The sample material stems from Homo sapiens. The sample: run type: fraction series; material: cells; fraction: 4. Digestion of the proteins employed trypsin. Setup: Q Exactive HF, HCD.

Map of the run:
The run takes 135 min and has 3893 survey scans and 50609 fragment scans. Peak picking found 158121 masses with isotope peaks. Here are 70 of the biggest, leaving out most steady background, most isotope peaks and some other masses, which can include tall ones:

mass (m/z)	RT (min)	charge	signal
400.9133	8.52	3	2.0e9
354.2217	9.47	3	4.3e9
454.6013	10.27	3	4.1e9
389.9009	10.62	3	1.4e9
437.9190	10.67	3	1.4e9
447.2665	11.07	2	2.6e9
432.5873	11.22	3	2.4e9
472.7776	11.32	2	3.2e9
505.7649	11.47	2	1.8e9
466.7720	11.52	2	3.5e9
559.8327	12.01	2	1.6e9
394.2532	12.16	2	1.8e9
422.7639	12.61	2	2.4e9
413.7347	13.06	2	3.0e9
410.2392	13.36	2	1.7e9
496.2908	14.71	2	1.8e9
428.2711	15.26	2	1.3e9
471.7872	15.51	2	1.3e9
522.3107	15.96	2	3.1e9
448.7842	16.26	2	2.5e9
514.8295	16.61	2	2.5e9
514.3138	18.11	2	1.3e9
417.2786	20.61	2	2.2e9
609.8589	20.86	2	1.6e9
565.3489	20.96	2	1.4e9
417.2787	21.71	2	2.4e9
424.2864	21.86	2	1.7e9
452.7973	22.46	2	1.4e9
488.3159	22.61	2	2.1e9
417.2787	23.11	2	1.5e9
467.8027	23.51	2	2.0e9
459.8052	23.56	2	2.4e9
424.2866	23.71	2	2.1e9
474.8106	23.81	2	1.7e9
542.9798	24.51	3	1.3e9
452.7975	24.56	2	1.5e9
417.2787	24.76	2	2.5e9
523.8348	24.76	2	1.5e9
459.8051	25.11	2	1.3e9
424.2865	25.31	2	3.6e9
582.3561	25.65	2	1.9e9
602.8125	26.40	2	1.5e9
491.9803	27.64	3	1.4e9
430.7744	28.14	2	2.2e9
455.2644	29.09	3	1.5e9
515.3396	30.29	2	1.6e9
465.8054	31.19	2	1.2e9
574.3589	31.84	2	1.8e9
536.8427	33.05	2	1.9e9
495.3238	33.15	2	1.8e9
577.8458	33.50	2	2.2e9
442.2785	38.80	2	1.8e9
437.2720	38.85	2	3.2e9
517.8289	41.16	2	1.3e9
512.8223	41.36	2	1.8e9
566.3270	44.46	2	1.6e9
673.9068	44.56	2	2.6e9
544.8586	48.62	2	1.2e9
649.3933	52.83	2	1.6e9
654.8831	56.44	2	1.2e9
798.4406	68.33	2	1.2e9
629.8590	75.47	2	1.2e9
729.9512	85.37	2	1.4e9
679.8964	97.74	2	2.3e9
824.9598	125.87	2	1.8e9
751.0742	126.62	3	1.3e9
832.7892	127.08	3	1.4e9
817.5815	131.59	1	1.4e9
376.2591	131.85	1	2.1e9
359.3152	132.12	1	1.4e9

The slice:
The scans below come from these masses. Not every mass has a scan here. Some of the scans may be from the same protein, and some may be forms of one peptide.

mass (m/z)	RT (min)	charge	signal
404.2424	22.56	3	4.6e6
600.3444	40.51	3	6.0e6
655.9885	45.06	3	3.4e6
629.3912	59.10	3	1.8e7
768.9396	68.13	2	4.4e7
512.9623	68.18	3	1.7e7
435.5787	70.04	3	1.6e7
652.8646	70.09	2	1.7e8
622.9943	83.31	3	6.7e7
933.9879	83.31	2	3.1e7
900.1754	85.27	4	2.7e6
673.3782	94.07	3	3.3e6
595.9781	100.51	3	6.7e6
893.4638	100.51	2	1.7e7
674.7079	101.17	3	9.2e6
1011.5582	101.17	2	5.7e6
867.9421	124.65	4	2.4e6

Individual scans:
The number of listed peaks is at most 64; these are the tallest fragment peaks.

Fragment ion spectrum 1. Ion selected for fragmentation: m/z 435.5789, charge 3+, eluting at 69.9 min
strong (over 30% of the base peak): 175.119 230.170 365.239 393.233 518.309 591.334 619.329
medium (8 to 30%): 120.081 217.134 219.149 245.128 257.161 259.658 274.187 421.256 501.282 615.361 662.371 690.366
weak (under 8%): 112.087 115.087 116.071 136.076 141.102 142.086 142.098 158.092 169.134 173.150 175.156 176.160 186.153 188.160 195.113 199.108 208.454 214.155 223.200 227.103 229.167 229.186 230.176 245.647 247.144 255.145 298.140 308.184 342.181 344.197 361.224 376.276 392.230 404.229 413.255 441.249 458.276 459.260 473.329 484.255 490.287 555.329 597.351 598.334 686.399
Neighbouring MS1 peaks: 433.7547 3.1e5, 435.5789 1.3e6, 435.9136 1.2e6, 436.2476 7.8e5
Labelled peaks: 112.087: immonium R-NH3 | 120.081: immonium F | 136.076: immonium Y | 158.092: y1-NH3 | 175.119: y1 | 195.113: internal PP | 199.108: internal PE-CO | 217.134: internal PF-CO | 219.149: internal FV-CO | 227.103: internal PE | 230.170: tag ion | 245.128: internal PF | 247.144: internal FV | 257.161: y2-NH3 | 259.658: y4++ | 274.187: y2 | 298.140: internal PEA | 308.184: y5++ | 342.181: internal PPF | 344.197: internal PFV | 365.239: a1 | 393.233: b1 | 404.229: y3-NH3 | 421.256: y3 | 441.249: internal PPFV | 490.287: b2 | 501.282: y4-NH3 | 518.309: y4 | 591.334: a3 | 598.334: y5-NH3 | 615.361: y5 | 619.329: b3 | 662.371: a4 | 686.399: y6 | 690.366: b4
Interpretation: [+229.1629]-YPEAPPFVR (confident)
From: Ubiquitin-conjugating enzyme E2 variant 1 (UBE2V1, Q13404)

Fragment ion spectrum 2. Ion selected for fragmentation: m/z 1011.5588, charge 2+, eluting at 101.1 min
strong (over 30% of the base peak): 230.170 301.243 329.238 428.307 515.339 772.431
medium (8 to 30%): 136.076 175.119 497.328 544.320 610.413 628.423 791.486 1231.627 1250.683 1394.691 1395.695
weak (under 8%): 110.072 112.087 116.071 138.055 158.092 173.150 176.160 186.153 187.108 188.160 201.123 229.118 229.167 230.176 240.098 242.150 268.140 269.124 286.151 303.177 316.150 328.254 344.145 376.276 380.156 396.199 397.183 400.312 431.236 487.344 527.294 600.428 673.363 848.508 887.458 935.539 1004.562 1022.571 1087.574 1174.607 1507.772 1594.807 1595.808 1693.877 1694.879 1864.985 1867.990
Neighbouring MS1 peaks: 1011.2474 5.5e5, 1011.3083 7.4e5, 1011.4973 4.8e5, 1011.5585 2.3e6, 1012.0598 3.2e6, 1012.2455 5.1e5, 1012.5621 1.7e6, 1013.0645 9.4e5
Labelled peaks: 112.087: immonium R-NH3 | 136.076: immonium Y | 158.092: y1-NH3 | 175.119: y1 | 187.108: internal VS | 201.123: internal SI | 229.118: internal ID | 230.170: tag ion | 242.150: internal LQ | 286.151: y2-NH3 | 301.243: a1 | 303.177: y2 | 316.150: internal SID | 329.238: b1 | 344.145: internal DVE | 400.312: a2 | 428.307: b2 | 431.236: y3 | 487.344: a3 | 497.328: b3-H2O | 515.339: b3 | 527.294: y4-NH3 | 544.320: y4 | 600.428: a4 | 610.413: b4-H2O | 628.423: b4 | 673.363: y5 | 772.431: y6 | 791.486: b5 | 848.508: b6 | 887.458: y7 | 935.539: b7 | 1004.562: b8-H2O | 1022.571: b8 | 1087.574: y9 | 1174.607: y10 | 1231.627: y11 | 1250.683: b10 | 1394.691: y12 | 1395.695: y12 isotope | 1507.772: y13 | 1594.807: y14 | 1595.808: y14 isotope | 1693.877: y15 | 1694.879: y15 isotope
Interpretation: [+229.1629]-VVSIYGSSIDVELQQR (confident)
From: AP-1 complex subunit gamma-1 (AP1G1, O43747)

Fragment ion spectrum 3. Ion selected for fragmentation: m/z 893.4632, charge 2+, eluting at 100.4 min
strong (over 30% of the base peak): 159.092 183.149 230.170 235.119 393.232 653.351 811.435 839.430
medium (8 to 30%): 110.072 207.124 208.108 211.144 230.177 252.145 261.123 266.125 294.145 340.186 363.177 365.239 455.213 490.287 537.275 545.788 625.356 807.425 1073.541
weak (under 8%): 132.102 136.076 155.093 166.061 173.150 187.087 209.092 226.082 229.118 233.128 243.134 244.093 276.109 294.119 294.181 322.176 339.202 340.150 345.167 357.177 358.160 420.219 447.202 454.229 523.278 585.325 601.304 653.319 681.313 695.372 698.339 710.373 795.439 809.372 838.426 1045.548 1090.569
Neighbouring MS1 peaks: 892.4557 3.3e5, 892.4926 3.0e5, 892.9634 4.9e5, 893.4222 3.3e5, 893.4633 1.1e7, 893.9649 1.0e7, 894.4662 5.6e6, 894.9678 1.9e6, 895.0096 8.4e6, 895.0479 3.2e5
Labelled peaks: 110.072: immonium H | 132.102: y1 | 136.076: immonium Y | 159.092: immonium W | 183.149: internal PI-CO | 207.124: internal PH-CO | 211.144: internal PI | 226.082: internal EN-H2O | 229.118: y2-NH3 | 230.170: tag ion | 233.128: internal PY-CO | 235.119: internal PH | 243.134: internal IE | 244.093: internal EN | 261.123: internal PY | 266.125: internal HQ | 322.176: internal PIE-H2O | 339.202: internal QPI | 340.186: internal PIE | 357.177: y3-H2O | 358.160: y3-NH3 | 363.177: internal PHQ | 365.239: a1 | 393.232: b1 | 447.202: internal PYW | 454.229: internal PIEN | 490.287: b2 | 537.275: b6++ | 585.325: y5 | 601.304: b7++ | 625.356: a3 | 653.351: b3 | 681.313: internal PYWPH | 695.372: y6-H2O | 809.372: internal PYWPHQ | 811.435: a4 | 839.430: b4 | 1045.548: a6 | 1073.541: b6
Interpretation: [+229.1629]-YPYWPHQPIENL (confident)
From: ATP synthase peripheral stalk subunit d, mitochondrial (ATP5PD, O75947)

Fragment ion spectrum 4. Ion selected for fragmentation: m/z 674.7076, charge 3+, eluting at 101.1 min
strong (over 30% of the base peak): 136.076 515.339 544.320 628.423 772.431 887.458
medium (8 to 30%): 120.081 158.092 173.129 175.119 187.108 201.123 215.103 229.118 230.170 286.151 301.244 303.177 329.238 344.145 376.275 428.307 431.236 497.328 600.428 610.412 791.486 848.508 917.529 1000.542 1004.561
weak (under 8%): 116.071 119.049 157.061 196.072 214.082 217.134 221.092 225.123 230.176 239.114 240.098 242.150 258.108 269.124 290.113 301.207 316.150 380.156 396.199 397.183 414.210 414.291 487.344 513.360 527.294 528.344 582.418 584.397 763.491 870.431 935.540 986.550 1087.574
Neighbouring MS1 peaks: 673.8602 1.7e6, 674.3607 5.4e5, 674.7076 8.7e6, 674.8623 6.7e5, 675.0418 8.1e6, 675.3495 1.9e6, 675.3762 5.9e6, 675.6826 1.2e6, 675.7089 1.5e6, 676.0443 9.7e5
The same neutral mass as scan 2, at another charge and at about the same time. The peaks in common include that scan's b7, y1, y2, y3, y4, y6, y7 and y9.
Labelled peaks: 136.076: immonium Y | 158.092: y1-NH3 | 173.129: internal SI-CO | 175.119: y1 | 187.108: internal VS | 201.123: internal SI | 215.103: internal DV | 221.092: internal YG | 229.118: internal ID | 230.170: tag ion | 242.150: internal LQ | 286.151: y2-NH3 | 301.244: a1 | 303.177: y2 | 316.150: internal SID | 329.238: b1 | 344.145: internal DVE | 414.210: y3-NH3 | 428.307: b2 | 431.236: y3 | 487.344: a3 | 497.328: b3-H2O | 515.339: b3 | 527.294: y4-NH3 | 544.320: y4 | 600.428: a4 | 610.412: b4-H2O | 628.423: b4 | 763.491: a5 | 772.431: y6 | 791.486: b5 | 848.508: b6 | 870.431: y7-NH3 | 887.458: y7 | 917.529: b7-H2O | 935.540: b7 | 1000.542: y8 | 1004.561: b8-H2O | 1087.574: y9
Interpretation: [+229.1629]-VVSIYGSSIDVELQQR (confident)
From: AP-1 complex subunit gamma-1 (AP1G1, O43747)

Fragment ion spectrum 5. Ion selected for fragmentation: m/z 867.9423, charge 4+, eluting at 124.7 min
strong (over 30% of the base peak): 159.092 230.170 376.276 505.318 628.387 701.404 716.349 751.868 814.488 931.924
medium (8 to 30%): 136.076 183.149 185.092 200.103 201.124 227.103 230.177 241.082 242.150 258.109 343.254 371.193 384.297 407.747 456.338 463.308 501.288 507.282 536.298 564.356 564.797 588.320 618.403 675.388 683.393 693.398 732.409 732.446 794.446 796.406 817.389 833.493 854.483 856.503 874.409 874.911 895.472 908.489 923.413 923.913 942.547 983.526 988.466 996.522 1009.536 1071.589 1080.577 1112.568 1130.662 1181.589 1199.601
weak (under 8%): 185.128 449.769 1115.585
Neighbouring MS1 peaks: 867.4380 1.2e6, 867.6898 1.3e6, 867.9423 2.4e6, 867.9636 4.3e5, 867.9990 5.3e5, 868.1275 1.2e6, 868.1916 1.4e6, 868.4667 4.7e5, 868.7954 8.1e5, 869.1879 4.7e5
Labelled peaks: 230.170: tag ion | 343.254: b1 | 376.276: y1 | 449.769: b6++ | 456.338: b2 | 463.308: y2 | 507.282: b7++ | 564.356: y3 | 564.797: b8++ | 675.388: y4-H2O | 693.398: y4 | 716.349: b11++ | 751.868: b12++ | 794.446: y5 | 817.389: b13++ | 874.409: b14++ | 874.911: b14++ isotope | 908.489: y6 | 923.413: b15-NH3++ | 923.913: b15-NH3++ isotope | 931.924: b15++ | 988.466: b16++ | 1009.536: y7 | 1080.577: y8
Interpretation: [+229.1629]-ILGRNDDDSSEAMNDILAQVATNTETSK[+229.1629] with an M+2 precursor (confident)
From: AP-1 complex subunit gamma-1 (AP1G1, O43747)

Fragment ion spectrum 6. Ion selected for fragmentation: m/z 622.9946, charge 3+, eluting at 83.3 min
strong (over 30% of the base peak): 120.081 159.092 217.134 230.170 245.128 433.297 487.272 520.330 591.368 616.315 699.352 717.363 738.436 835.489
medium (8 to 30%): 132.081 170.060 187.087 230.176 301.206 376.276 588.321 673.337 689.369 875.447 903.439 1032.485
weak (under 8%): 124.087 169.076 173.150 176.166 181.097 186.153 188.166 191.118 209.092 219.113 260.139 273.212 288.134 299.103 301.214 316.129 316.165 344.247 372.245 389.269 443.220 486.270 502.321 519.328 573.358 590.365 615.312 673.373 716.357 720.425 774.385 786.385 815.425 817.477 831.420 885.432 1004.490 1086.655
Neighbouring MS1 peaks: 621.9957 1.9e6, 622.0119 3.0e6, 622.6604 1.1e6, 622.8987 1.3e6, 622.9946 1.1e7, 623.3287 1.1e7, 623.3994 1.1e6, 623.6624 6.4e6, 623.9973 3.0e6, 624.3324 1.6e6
Labelled peaks: 120.081: immonium F | 159.092: immonium W | 191.118: internal FA-CO | 217.134: internal PF-CO | 219.113: internal FA | 230.170: tag ion | 245.128: internal PF | 260.139: internal TW-CO | 273.212: a1 | 288.134: internal TW | 301.206: b1 | 316.129: internal WE | 316.165: internal PFA | 344.247: a2 | 372.245: b2 | 376.276: y1 | 433.297: y2 | 487.272: b3 | 502.321: y3-H2O | 520.330: y3 | 573.358: y4-H2O | 588.321: a4 | 591.368: y4 | 616.315: b4 | 689.369: a5 | 699.352: b5-H2O | 717.363: b5 | 720.425: y5-H2O | 738.436: y5 | 817.477: y6-H2O | 835.489: y6 | 875.447: a6 | 885.432: b6-H2O | 903.439: b6 | 1004.490: a7 | 1032.485: b7
Interpretation: [+229.1629]-AADETWEPFASGK[+229.1629] (confident)
From: Transthyretin (TTR, O46375, Bos taurus), a common contaminant

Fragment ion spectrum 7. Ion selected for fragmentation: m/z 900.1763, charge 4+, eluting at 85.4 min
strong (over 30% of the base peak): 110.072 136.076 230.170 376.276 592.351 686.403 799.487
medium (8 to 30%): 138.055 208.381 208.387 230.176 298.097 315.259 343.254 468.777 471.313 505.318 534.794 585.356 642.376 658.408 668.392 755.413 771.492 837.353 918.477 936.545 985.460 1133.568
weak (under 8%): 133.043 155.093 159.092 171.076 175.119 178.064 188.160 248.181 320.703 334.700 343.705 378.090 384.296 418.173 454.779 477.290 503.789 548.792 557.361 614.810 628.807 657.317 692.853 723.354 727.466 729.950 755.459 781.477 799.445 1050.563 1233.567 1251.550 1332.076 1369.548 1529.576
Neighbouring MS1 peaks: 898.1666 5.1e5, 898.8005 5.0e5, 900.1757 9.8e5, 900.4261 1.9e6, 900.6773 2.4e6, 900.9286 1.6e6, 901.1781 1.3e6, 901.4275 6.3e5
Labelled peaks: 110.072: immonium H | 133.043: immonium C(cam) | 136.076: immonium Y | 159.092: immonium W | 230.170: tag ion | 298.097: internal HC[+57.0215] | 315.259: a1 | 343.254: b1 | 376.276: y1 | 378.090: internal C[+57.0215]C[+57.0215]G | 418.173: internal C[+57.0215]GVT | 468.777: b6++ | 471.313: b2 | 505.318: y2 | 548.792: b7++ | 557.361: a3 | 585.356: b3 | 592.351: y3 | 628.807: b8++ | 657.317: b9++ | 658.408: a4 | 668.392: b4-H2O | 686.403: b4 | 755.413: y4 | 771.492: a5 | 781.477: b5-H2O | 799.487: b5 | 918.477: y5 | 936.545: b6 | 985.460: y13++ | 1133.568: y7 | 1251.550: y18++
Interpretation: [+229.1629]-IQNTLHC[+57.0215]C[+57.0215]GVTDYRDWTDTNYYSEK[+229.1629] (confident)
From: Tetraspanin-6 (TSPAN6, O43657)

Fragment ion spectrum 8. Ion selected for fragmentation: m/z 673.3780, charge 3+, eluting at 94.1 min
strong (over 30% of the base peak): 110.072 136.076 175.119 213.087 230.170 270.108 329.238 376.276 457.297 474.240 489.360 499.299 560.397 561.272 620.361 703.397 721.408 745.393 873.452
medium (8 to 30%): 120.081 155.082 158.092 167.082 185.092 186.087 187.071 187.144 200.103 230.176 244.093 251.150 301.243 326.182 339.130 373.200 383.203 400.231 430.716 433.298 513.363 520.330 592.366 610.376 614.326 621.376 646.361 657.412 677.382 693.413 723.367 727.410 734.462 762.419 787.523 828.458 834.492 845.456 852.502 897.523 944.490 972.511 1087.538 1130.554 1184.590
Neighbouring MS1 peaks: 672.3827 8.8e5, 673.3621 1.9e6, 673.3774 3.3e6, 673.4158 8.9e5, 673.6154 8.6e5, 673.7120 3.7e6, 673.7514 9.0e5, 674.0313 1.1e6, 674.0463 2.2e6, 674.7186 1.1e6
Labelled peaks: 230.170: tag ion | 376.276: y1 | 474.240: b2 | 489.360: y2 | 560.397: y3 | 561.272: b3 | 657.412: y4-NH3 | 745.393: b5 | 787.523: y5 | 845.456: a6 | 873.452: b6 | 944.490: b7 | 1130.554: b9
Interpretation: [+229.1629]-EDSLAQAGETINALK[+229.1629] (confident)
From: Mitotic spindle assembly checkpoint protein MAD1 (MAD1L1, Q9Y6D9)
Probable co-eluting peptide: [+229.1629]-VQYTLPDGSTLDVGPAR [z=3] - 175.119: y1 | 400.231: y4 | 457.297: b2 | 499.299: y5 | 614.326: y6 | 620.361: b3 | 721.408: b4 | 727.410: y7 | 828.458: y8 | 834.492: b5 | 972.511: y10 | 1087.538: y11 | 1184.590: y12

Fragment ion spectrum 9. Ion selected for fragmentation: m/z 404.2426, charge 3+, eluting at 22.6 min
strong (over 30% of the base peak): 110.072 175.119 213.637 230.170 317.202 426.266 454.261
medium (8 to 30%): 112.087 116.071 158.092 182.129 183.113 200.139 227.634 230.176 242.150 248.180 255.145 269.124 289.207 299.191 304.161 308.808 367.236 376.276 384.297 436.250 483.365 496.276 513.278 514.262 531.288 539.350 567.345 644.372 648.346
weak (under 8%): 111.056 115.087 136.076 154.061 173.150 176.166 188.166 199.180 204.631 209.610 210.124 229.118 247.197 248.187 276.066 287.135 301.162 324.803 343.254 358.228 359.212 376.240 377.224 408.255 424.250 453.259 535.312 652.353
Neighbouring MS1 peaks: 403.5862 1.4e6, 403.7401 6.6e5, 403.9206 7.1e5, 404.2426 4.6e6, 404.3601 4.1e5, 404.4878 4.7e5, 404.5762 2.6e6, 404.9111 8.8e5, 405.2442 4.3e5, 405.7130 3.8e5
Labelled peaks: 110.072: immonium H | 112.087: immonium R-NH3 | 158.092: y1-NH3 | 175.119: y1 | 227.634: b2++ | 229.118: internal VE | 230.170: tag ion | 242.150: internal IQ | 287.135: y2-NH3 | 289.207: a1 | 304.161: y2 | 317.202: b1 | 426.266: a2 | 436.250: b2-H2O | 454.261: b2 | 513.278: y4-H2O | 514.262: y4-NH3 | 531.288: y4 | 539.350: a3 | 567.345: b3 | 644.372: y5
Interpretation: [+229.1629]-SHLIQVER (confident)
From: Mitotic spindle assembly checkpoint protein MAD1 (MAD1L1, Q9Y6D9)

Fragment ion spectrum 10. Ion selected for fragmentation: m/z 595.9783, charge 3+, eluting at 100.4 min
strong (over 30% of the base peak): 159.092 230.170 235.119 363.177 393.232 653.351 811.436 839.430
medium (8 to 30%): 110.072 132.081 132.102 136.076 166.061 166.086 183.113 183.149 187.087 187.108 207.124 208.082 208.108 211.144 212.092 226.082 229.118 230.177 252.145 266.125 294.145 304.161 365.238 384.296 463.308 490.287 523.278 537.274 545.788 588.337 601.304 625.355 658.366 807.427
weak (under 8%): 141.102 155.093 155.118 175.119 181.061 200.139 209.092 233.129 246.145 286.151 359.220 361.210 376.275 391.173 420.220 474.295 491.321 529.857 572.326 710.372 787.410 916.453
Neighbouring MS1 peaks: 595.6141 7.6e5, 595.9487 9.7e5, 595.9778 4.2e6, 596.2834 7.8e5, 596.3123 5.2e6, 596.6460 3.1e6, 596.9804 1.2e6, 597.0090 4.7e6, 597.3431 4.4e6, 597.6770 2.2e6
The same neutral mass as scan 3, in a different charge state and at about the same time. Shared peaks include that scan's b1, b2, b3, b4, b6++, b7++ and y1.
Labelled peaks: 110.072: immonium H | 132.102: y1 | 136.076: immonium Y | 159.092: immonium W | 183.149: internal PI-CO | 207.124: internal PH-CO | 211.144: internal PI | 229.118: y2-NH3 | 230.170: tag ion | 235.119: internal PH | 246.145: y2 | 266.125: internal HQ | 363.177: internal PHQ | 365.238: a1 | 393.232: b1 | 490.287: b2 | 537.274: b6++ | 601.304: b7++ | 625.355: a3 | 653.351: b3 | 811.436: a4 | 839.430: b4
Interpretation: [+229.1629]-YPYWPHQPIENL (confident)
From: ATP synthase peripheral stalk subunit d, mitochondrial (ATP5PD, O75947)

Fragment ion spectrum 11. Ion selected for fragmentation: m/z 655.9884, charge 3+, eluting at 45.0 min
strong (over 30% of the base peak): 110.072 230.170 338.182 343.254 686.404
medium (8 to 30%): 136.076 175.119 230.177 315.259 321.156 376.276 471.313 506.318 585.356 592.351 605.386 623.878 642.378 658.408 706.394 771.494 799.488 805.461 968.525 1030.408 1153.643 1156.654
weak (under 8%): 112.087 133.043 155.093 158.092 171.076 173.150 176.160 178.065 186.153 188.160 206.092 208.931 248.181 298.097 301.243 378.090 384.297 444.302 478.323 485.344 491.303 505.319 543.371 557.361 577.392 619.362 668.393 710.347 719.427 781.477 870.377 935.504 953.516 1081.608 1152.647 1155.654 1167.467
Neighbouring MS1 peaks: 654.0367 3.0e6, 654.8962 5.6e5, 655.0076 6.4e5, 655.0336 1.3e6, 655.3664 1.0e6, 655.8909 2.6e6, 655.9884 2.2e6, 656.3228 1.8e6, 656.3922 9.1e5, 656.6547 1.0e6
Compared with scan 7, the neutral mass is about 1631.73 Da lighter. Shared peaks include that scan's b1, b2, b3, b4 and b5.
Labelled peaks: 110.072: immonium H | 112.087: immonium R-NH3 | 133.043: immonium C(cam) | 136.076: immonium Y | 158.092: y1-NH3 | 175.119: y1 | 230.170: tag ion | 298.097: internal HC[+57.0215] | 315.259: a1 | 321.156: y2-NH3 | 338.182: y2 | 343.254: b1 | 378.090: internal C[+57.0215]C[+57.0215]G | 471.313: b2 | 557.361: a3 | 585.356: b3 | 658.408: a4 | 668.393: b4-H2O | 686.404: b4 | 710.347: y6 | 771.494: a5 | 781.477: b5-H2O | 799.488: b5 | 870.377: y7 | 1030.408: y8 | 1167.467: y9
Interpretation: [+229.1629]-IQNTLHC[+57.0215]C[+57.0215]GVTDYR (confident)
From: Tetraspanin-6 (TSPAN6, O43657)

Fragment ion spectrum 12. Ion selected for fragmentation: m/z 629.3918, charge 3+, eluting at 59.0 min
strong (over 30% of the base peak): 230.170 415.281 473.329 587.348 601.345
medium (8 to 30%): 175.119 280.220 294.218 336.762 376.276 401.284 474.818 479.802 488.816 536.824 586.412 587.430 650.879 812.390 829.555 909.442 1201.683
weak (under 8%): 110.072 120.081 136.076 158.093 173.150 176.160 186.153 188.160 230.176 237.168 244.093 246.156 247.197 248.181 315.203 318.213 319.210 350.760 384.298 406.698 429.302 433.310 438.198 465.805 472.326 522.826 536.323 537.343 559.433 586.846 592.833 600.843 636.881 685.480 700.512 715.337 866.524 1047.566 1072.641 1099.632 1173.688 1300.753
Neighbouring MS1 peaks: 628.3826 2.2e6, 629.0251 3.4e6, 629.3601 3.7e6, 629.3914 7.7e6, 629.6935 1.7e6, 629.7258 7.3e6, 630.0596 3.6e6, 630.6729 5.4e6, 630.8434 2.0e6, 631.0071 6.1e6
Labelled peaks: 230.170: tag ion | 237.168: y2++ | 244.093: internal EN | 294.218: b1++ | 350.760: b2++ | 376.276: y1 | 415.281: b3++ | 473.329: y2 | 479.802: b4++ | 536.824: b5++ | 559.433: a1 | 586.412: y3 | 587.430: b1 | 592.833: b6-NH3++ | 601.345: b6++ | 650.879: b7++ | 685.480: y4 | 700.512: b2 | 829.555: b3 | 1072.641: b5 | 1173.688: a6 | 1201.683: b6 | 1300.753: b7
Interpretation: [+229.1629]-K[+229.1629]LEENEVIPK[+229.1629] (confident)
From: Syndecan-4 (SDC4, P31431)

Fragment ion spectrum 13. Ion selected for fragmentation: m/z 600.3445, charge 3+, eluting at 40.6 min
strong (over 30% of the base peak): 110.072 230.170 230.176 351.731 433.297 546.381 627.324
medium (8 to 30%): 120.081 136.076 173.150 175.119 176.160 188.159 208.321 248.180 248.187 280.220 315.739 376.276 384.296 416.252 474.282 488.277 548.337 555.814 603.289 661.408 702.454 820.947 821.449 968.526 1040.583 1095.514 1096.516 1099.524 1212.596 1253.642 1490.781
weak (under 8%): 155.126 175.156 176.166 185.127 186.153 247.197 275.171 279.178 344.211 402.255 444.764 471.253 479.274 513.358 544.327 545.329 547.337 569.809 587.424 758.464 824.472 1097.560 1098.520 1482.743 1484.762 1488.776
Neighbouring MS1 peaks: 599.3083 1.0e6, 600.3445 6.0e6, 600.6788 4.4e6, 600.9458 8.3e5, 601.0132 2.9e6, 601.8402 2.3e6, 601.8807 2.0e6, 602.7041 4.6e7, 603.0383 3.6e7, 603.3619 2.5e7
Labelled peaks: 136.076: immonium Y | 230.170: tag ion | 351.731: b2++ | 376.276: y1 | 416.252: b3++ | 433.297: y2 | 444.764: b4++ | 479.274: b5-H2O++ | 488.277: b5++ | 546.381: y3 | 569.809: b6++ | 587.424: b1 | 627.324: b7++ | 661.408: y4 | 702.454: b2 | 824.472: y5 | 968.526: y7 | 1097.560: y8 | 1212.596: y9 | 1253.642: b7
Interpretation: [+229.1629]-K[+229.1629]DEGSYDLGK[+229.1629] (confident)
From: Syndecan-4 (SDC4, P31431)

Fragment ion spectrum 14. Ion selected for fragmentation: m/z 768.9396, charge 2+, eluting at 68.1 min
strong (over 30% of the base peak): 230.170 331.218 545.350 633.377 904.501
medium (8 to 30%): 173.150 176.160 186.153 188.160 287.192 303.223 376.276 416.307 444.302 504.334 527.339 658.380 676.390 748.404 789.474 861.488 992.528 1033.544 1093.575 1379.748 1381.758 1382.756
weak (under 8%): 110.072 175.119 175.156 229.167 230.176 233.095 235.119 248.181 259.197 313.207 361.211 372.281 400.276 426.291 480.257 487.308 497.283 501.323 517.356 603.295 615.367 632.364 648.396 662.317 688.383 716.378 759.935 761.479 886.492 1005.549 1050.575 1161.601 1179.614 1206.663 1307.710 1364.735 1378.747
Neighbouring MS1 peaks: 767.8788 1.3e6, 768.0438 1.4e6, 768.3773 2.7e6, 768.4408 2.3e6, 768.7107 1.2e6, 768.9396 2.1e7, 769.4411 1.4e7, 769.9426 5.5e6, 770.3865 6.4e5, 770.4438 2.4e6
Labelled peaks: 230.170: tag ion | 233.095: internal TM | 303.223: a1 | 331.218: b1 | 376.276: y1 | 416.307: a2 | 426.291: b2-H2O | 444.302: b2 | 487.308: y2-NH3 | 504.334: y2 | 517.356: a3 | 527.339: b3-H2O | 545.350: b3 | 615.367: y3-H2O | 633.377: y3 | 648.396: a4 | 658.380: b4-H2O | 676.390: b4 | 748.404: y4 | 759.935: prec-H2O++ | 761.479: a5 | 789.474: b5 | 861.488: y5 | 886.492: b6-H2O | 904.501: b6 | 992.528: y6 | 1005.549: a7 | 1033.544: b7 | 1093.575: y7 | 1161.601: b8 | 1206.663: y8
Interpretation: [+229.1629]-TITMLDEQK[+229.1629] (confident)
From: Synaptosomal-associated protein 23 (SNAP23, O00161)

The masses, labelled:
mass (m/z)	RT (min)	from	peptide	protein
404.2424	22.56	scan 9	[+229.1629]-SHLIQVER	MAD1L1
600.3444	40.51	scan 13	[+229.1629]-K[+229.1629]DEGSYDLGK[+229.1629]	SDC4
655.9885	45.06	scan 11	[+229.1629]-IQNTLHC[+57.0215]C[+57.0215]GVTDYR	TSPAN6
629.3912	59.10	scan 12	[+229.1629]-K[+229.1629]LEENEVIPK[+229.1629]	SDC4
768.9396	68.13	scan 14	[+229.1629]-TITMLDEQK[+229.1629]	SNAP23
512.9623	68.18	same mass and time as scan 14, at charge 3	[+229.1629]-TITMLDEQK[+229.1629]	SNAP23
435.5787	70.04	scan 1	[+229.1629]-YPEAPPFVR	UBE2V1
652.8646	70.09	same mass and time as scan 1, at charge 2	[+229.1629]-YPEAPPFVR	UBE2V1
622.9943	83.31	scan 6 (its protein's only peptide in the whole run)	[+229.1629]-AADETWEPFASGK[+229.1629]	TTR of Bos taurus, a contaminant (rests on one peptide)
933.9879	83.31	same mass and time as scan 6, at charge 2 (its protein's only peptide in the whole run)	[+229.1629]-AADETWEPFASGK[+229.1629]	TTR of Bos taurus, a contaminant (rests on one peptide)
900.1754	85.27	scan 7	[+229.1629]-IQNTLHC[+57.0215]C[+57.0215]GVTDYRDWTDTNYYSEK[+229.1629]	TSPAN6
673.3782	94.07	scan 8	[+229.1629]-EDSLAQAGETINALK[+229.1629]	MAD1L1
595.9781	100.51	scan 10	[+229.1629]-YPYWPHQPIENL	ATP5PD
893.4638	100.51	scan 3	[+229.1629]-YPYWPHQPIENL	ATP5PD
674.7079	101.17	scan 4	[+229.1629]-VVSIYGSSIDVELQQR	AP1G1
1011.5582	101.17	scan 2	[+229.1629]-VVSIYGSSIDVELQQR	AP1G1
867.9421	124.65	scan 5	[+229.1629]-ILGRNDDDSSEAMNDILAQVATNTETSK[+229.1629] with an M+2 precursor	AP1G1

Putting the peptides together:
- Scans 2, 4 and 5: 2 peptides of AP-1 complex subunit gamma-1 (AP1G1, O43747). These scans cover residues 255-282 and 547-562 of its 822 residues.
- Scans 7 and 11: 2 peptides of Tetraspanin-6 (TSPAN6, O43657). These scans cover residues 147-171 of its 245 residues.
- Scans 8 and 9: 2 peptides of Mitotic spindle assembly checkpoint protein MAD1 (MAD1L1, Q9Y6D9). These scans cover residues 62-69 and 149-163 of its 718 residues.
- Scans 12 and 13: 2 peptides of Syndecan-4 (SDC4, P31431). These scans cover residues 105-114 and 175-184 of its 198 residues.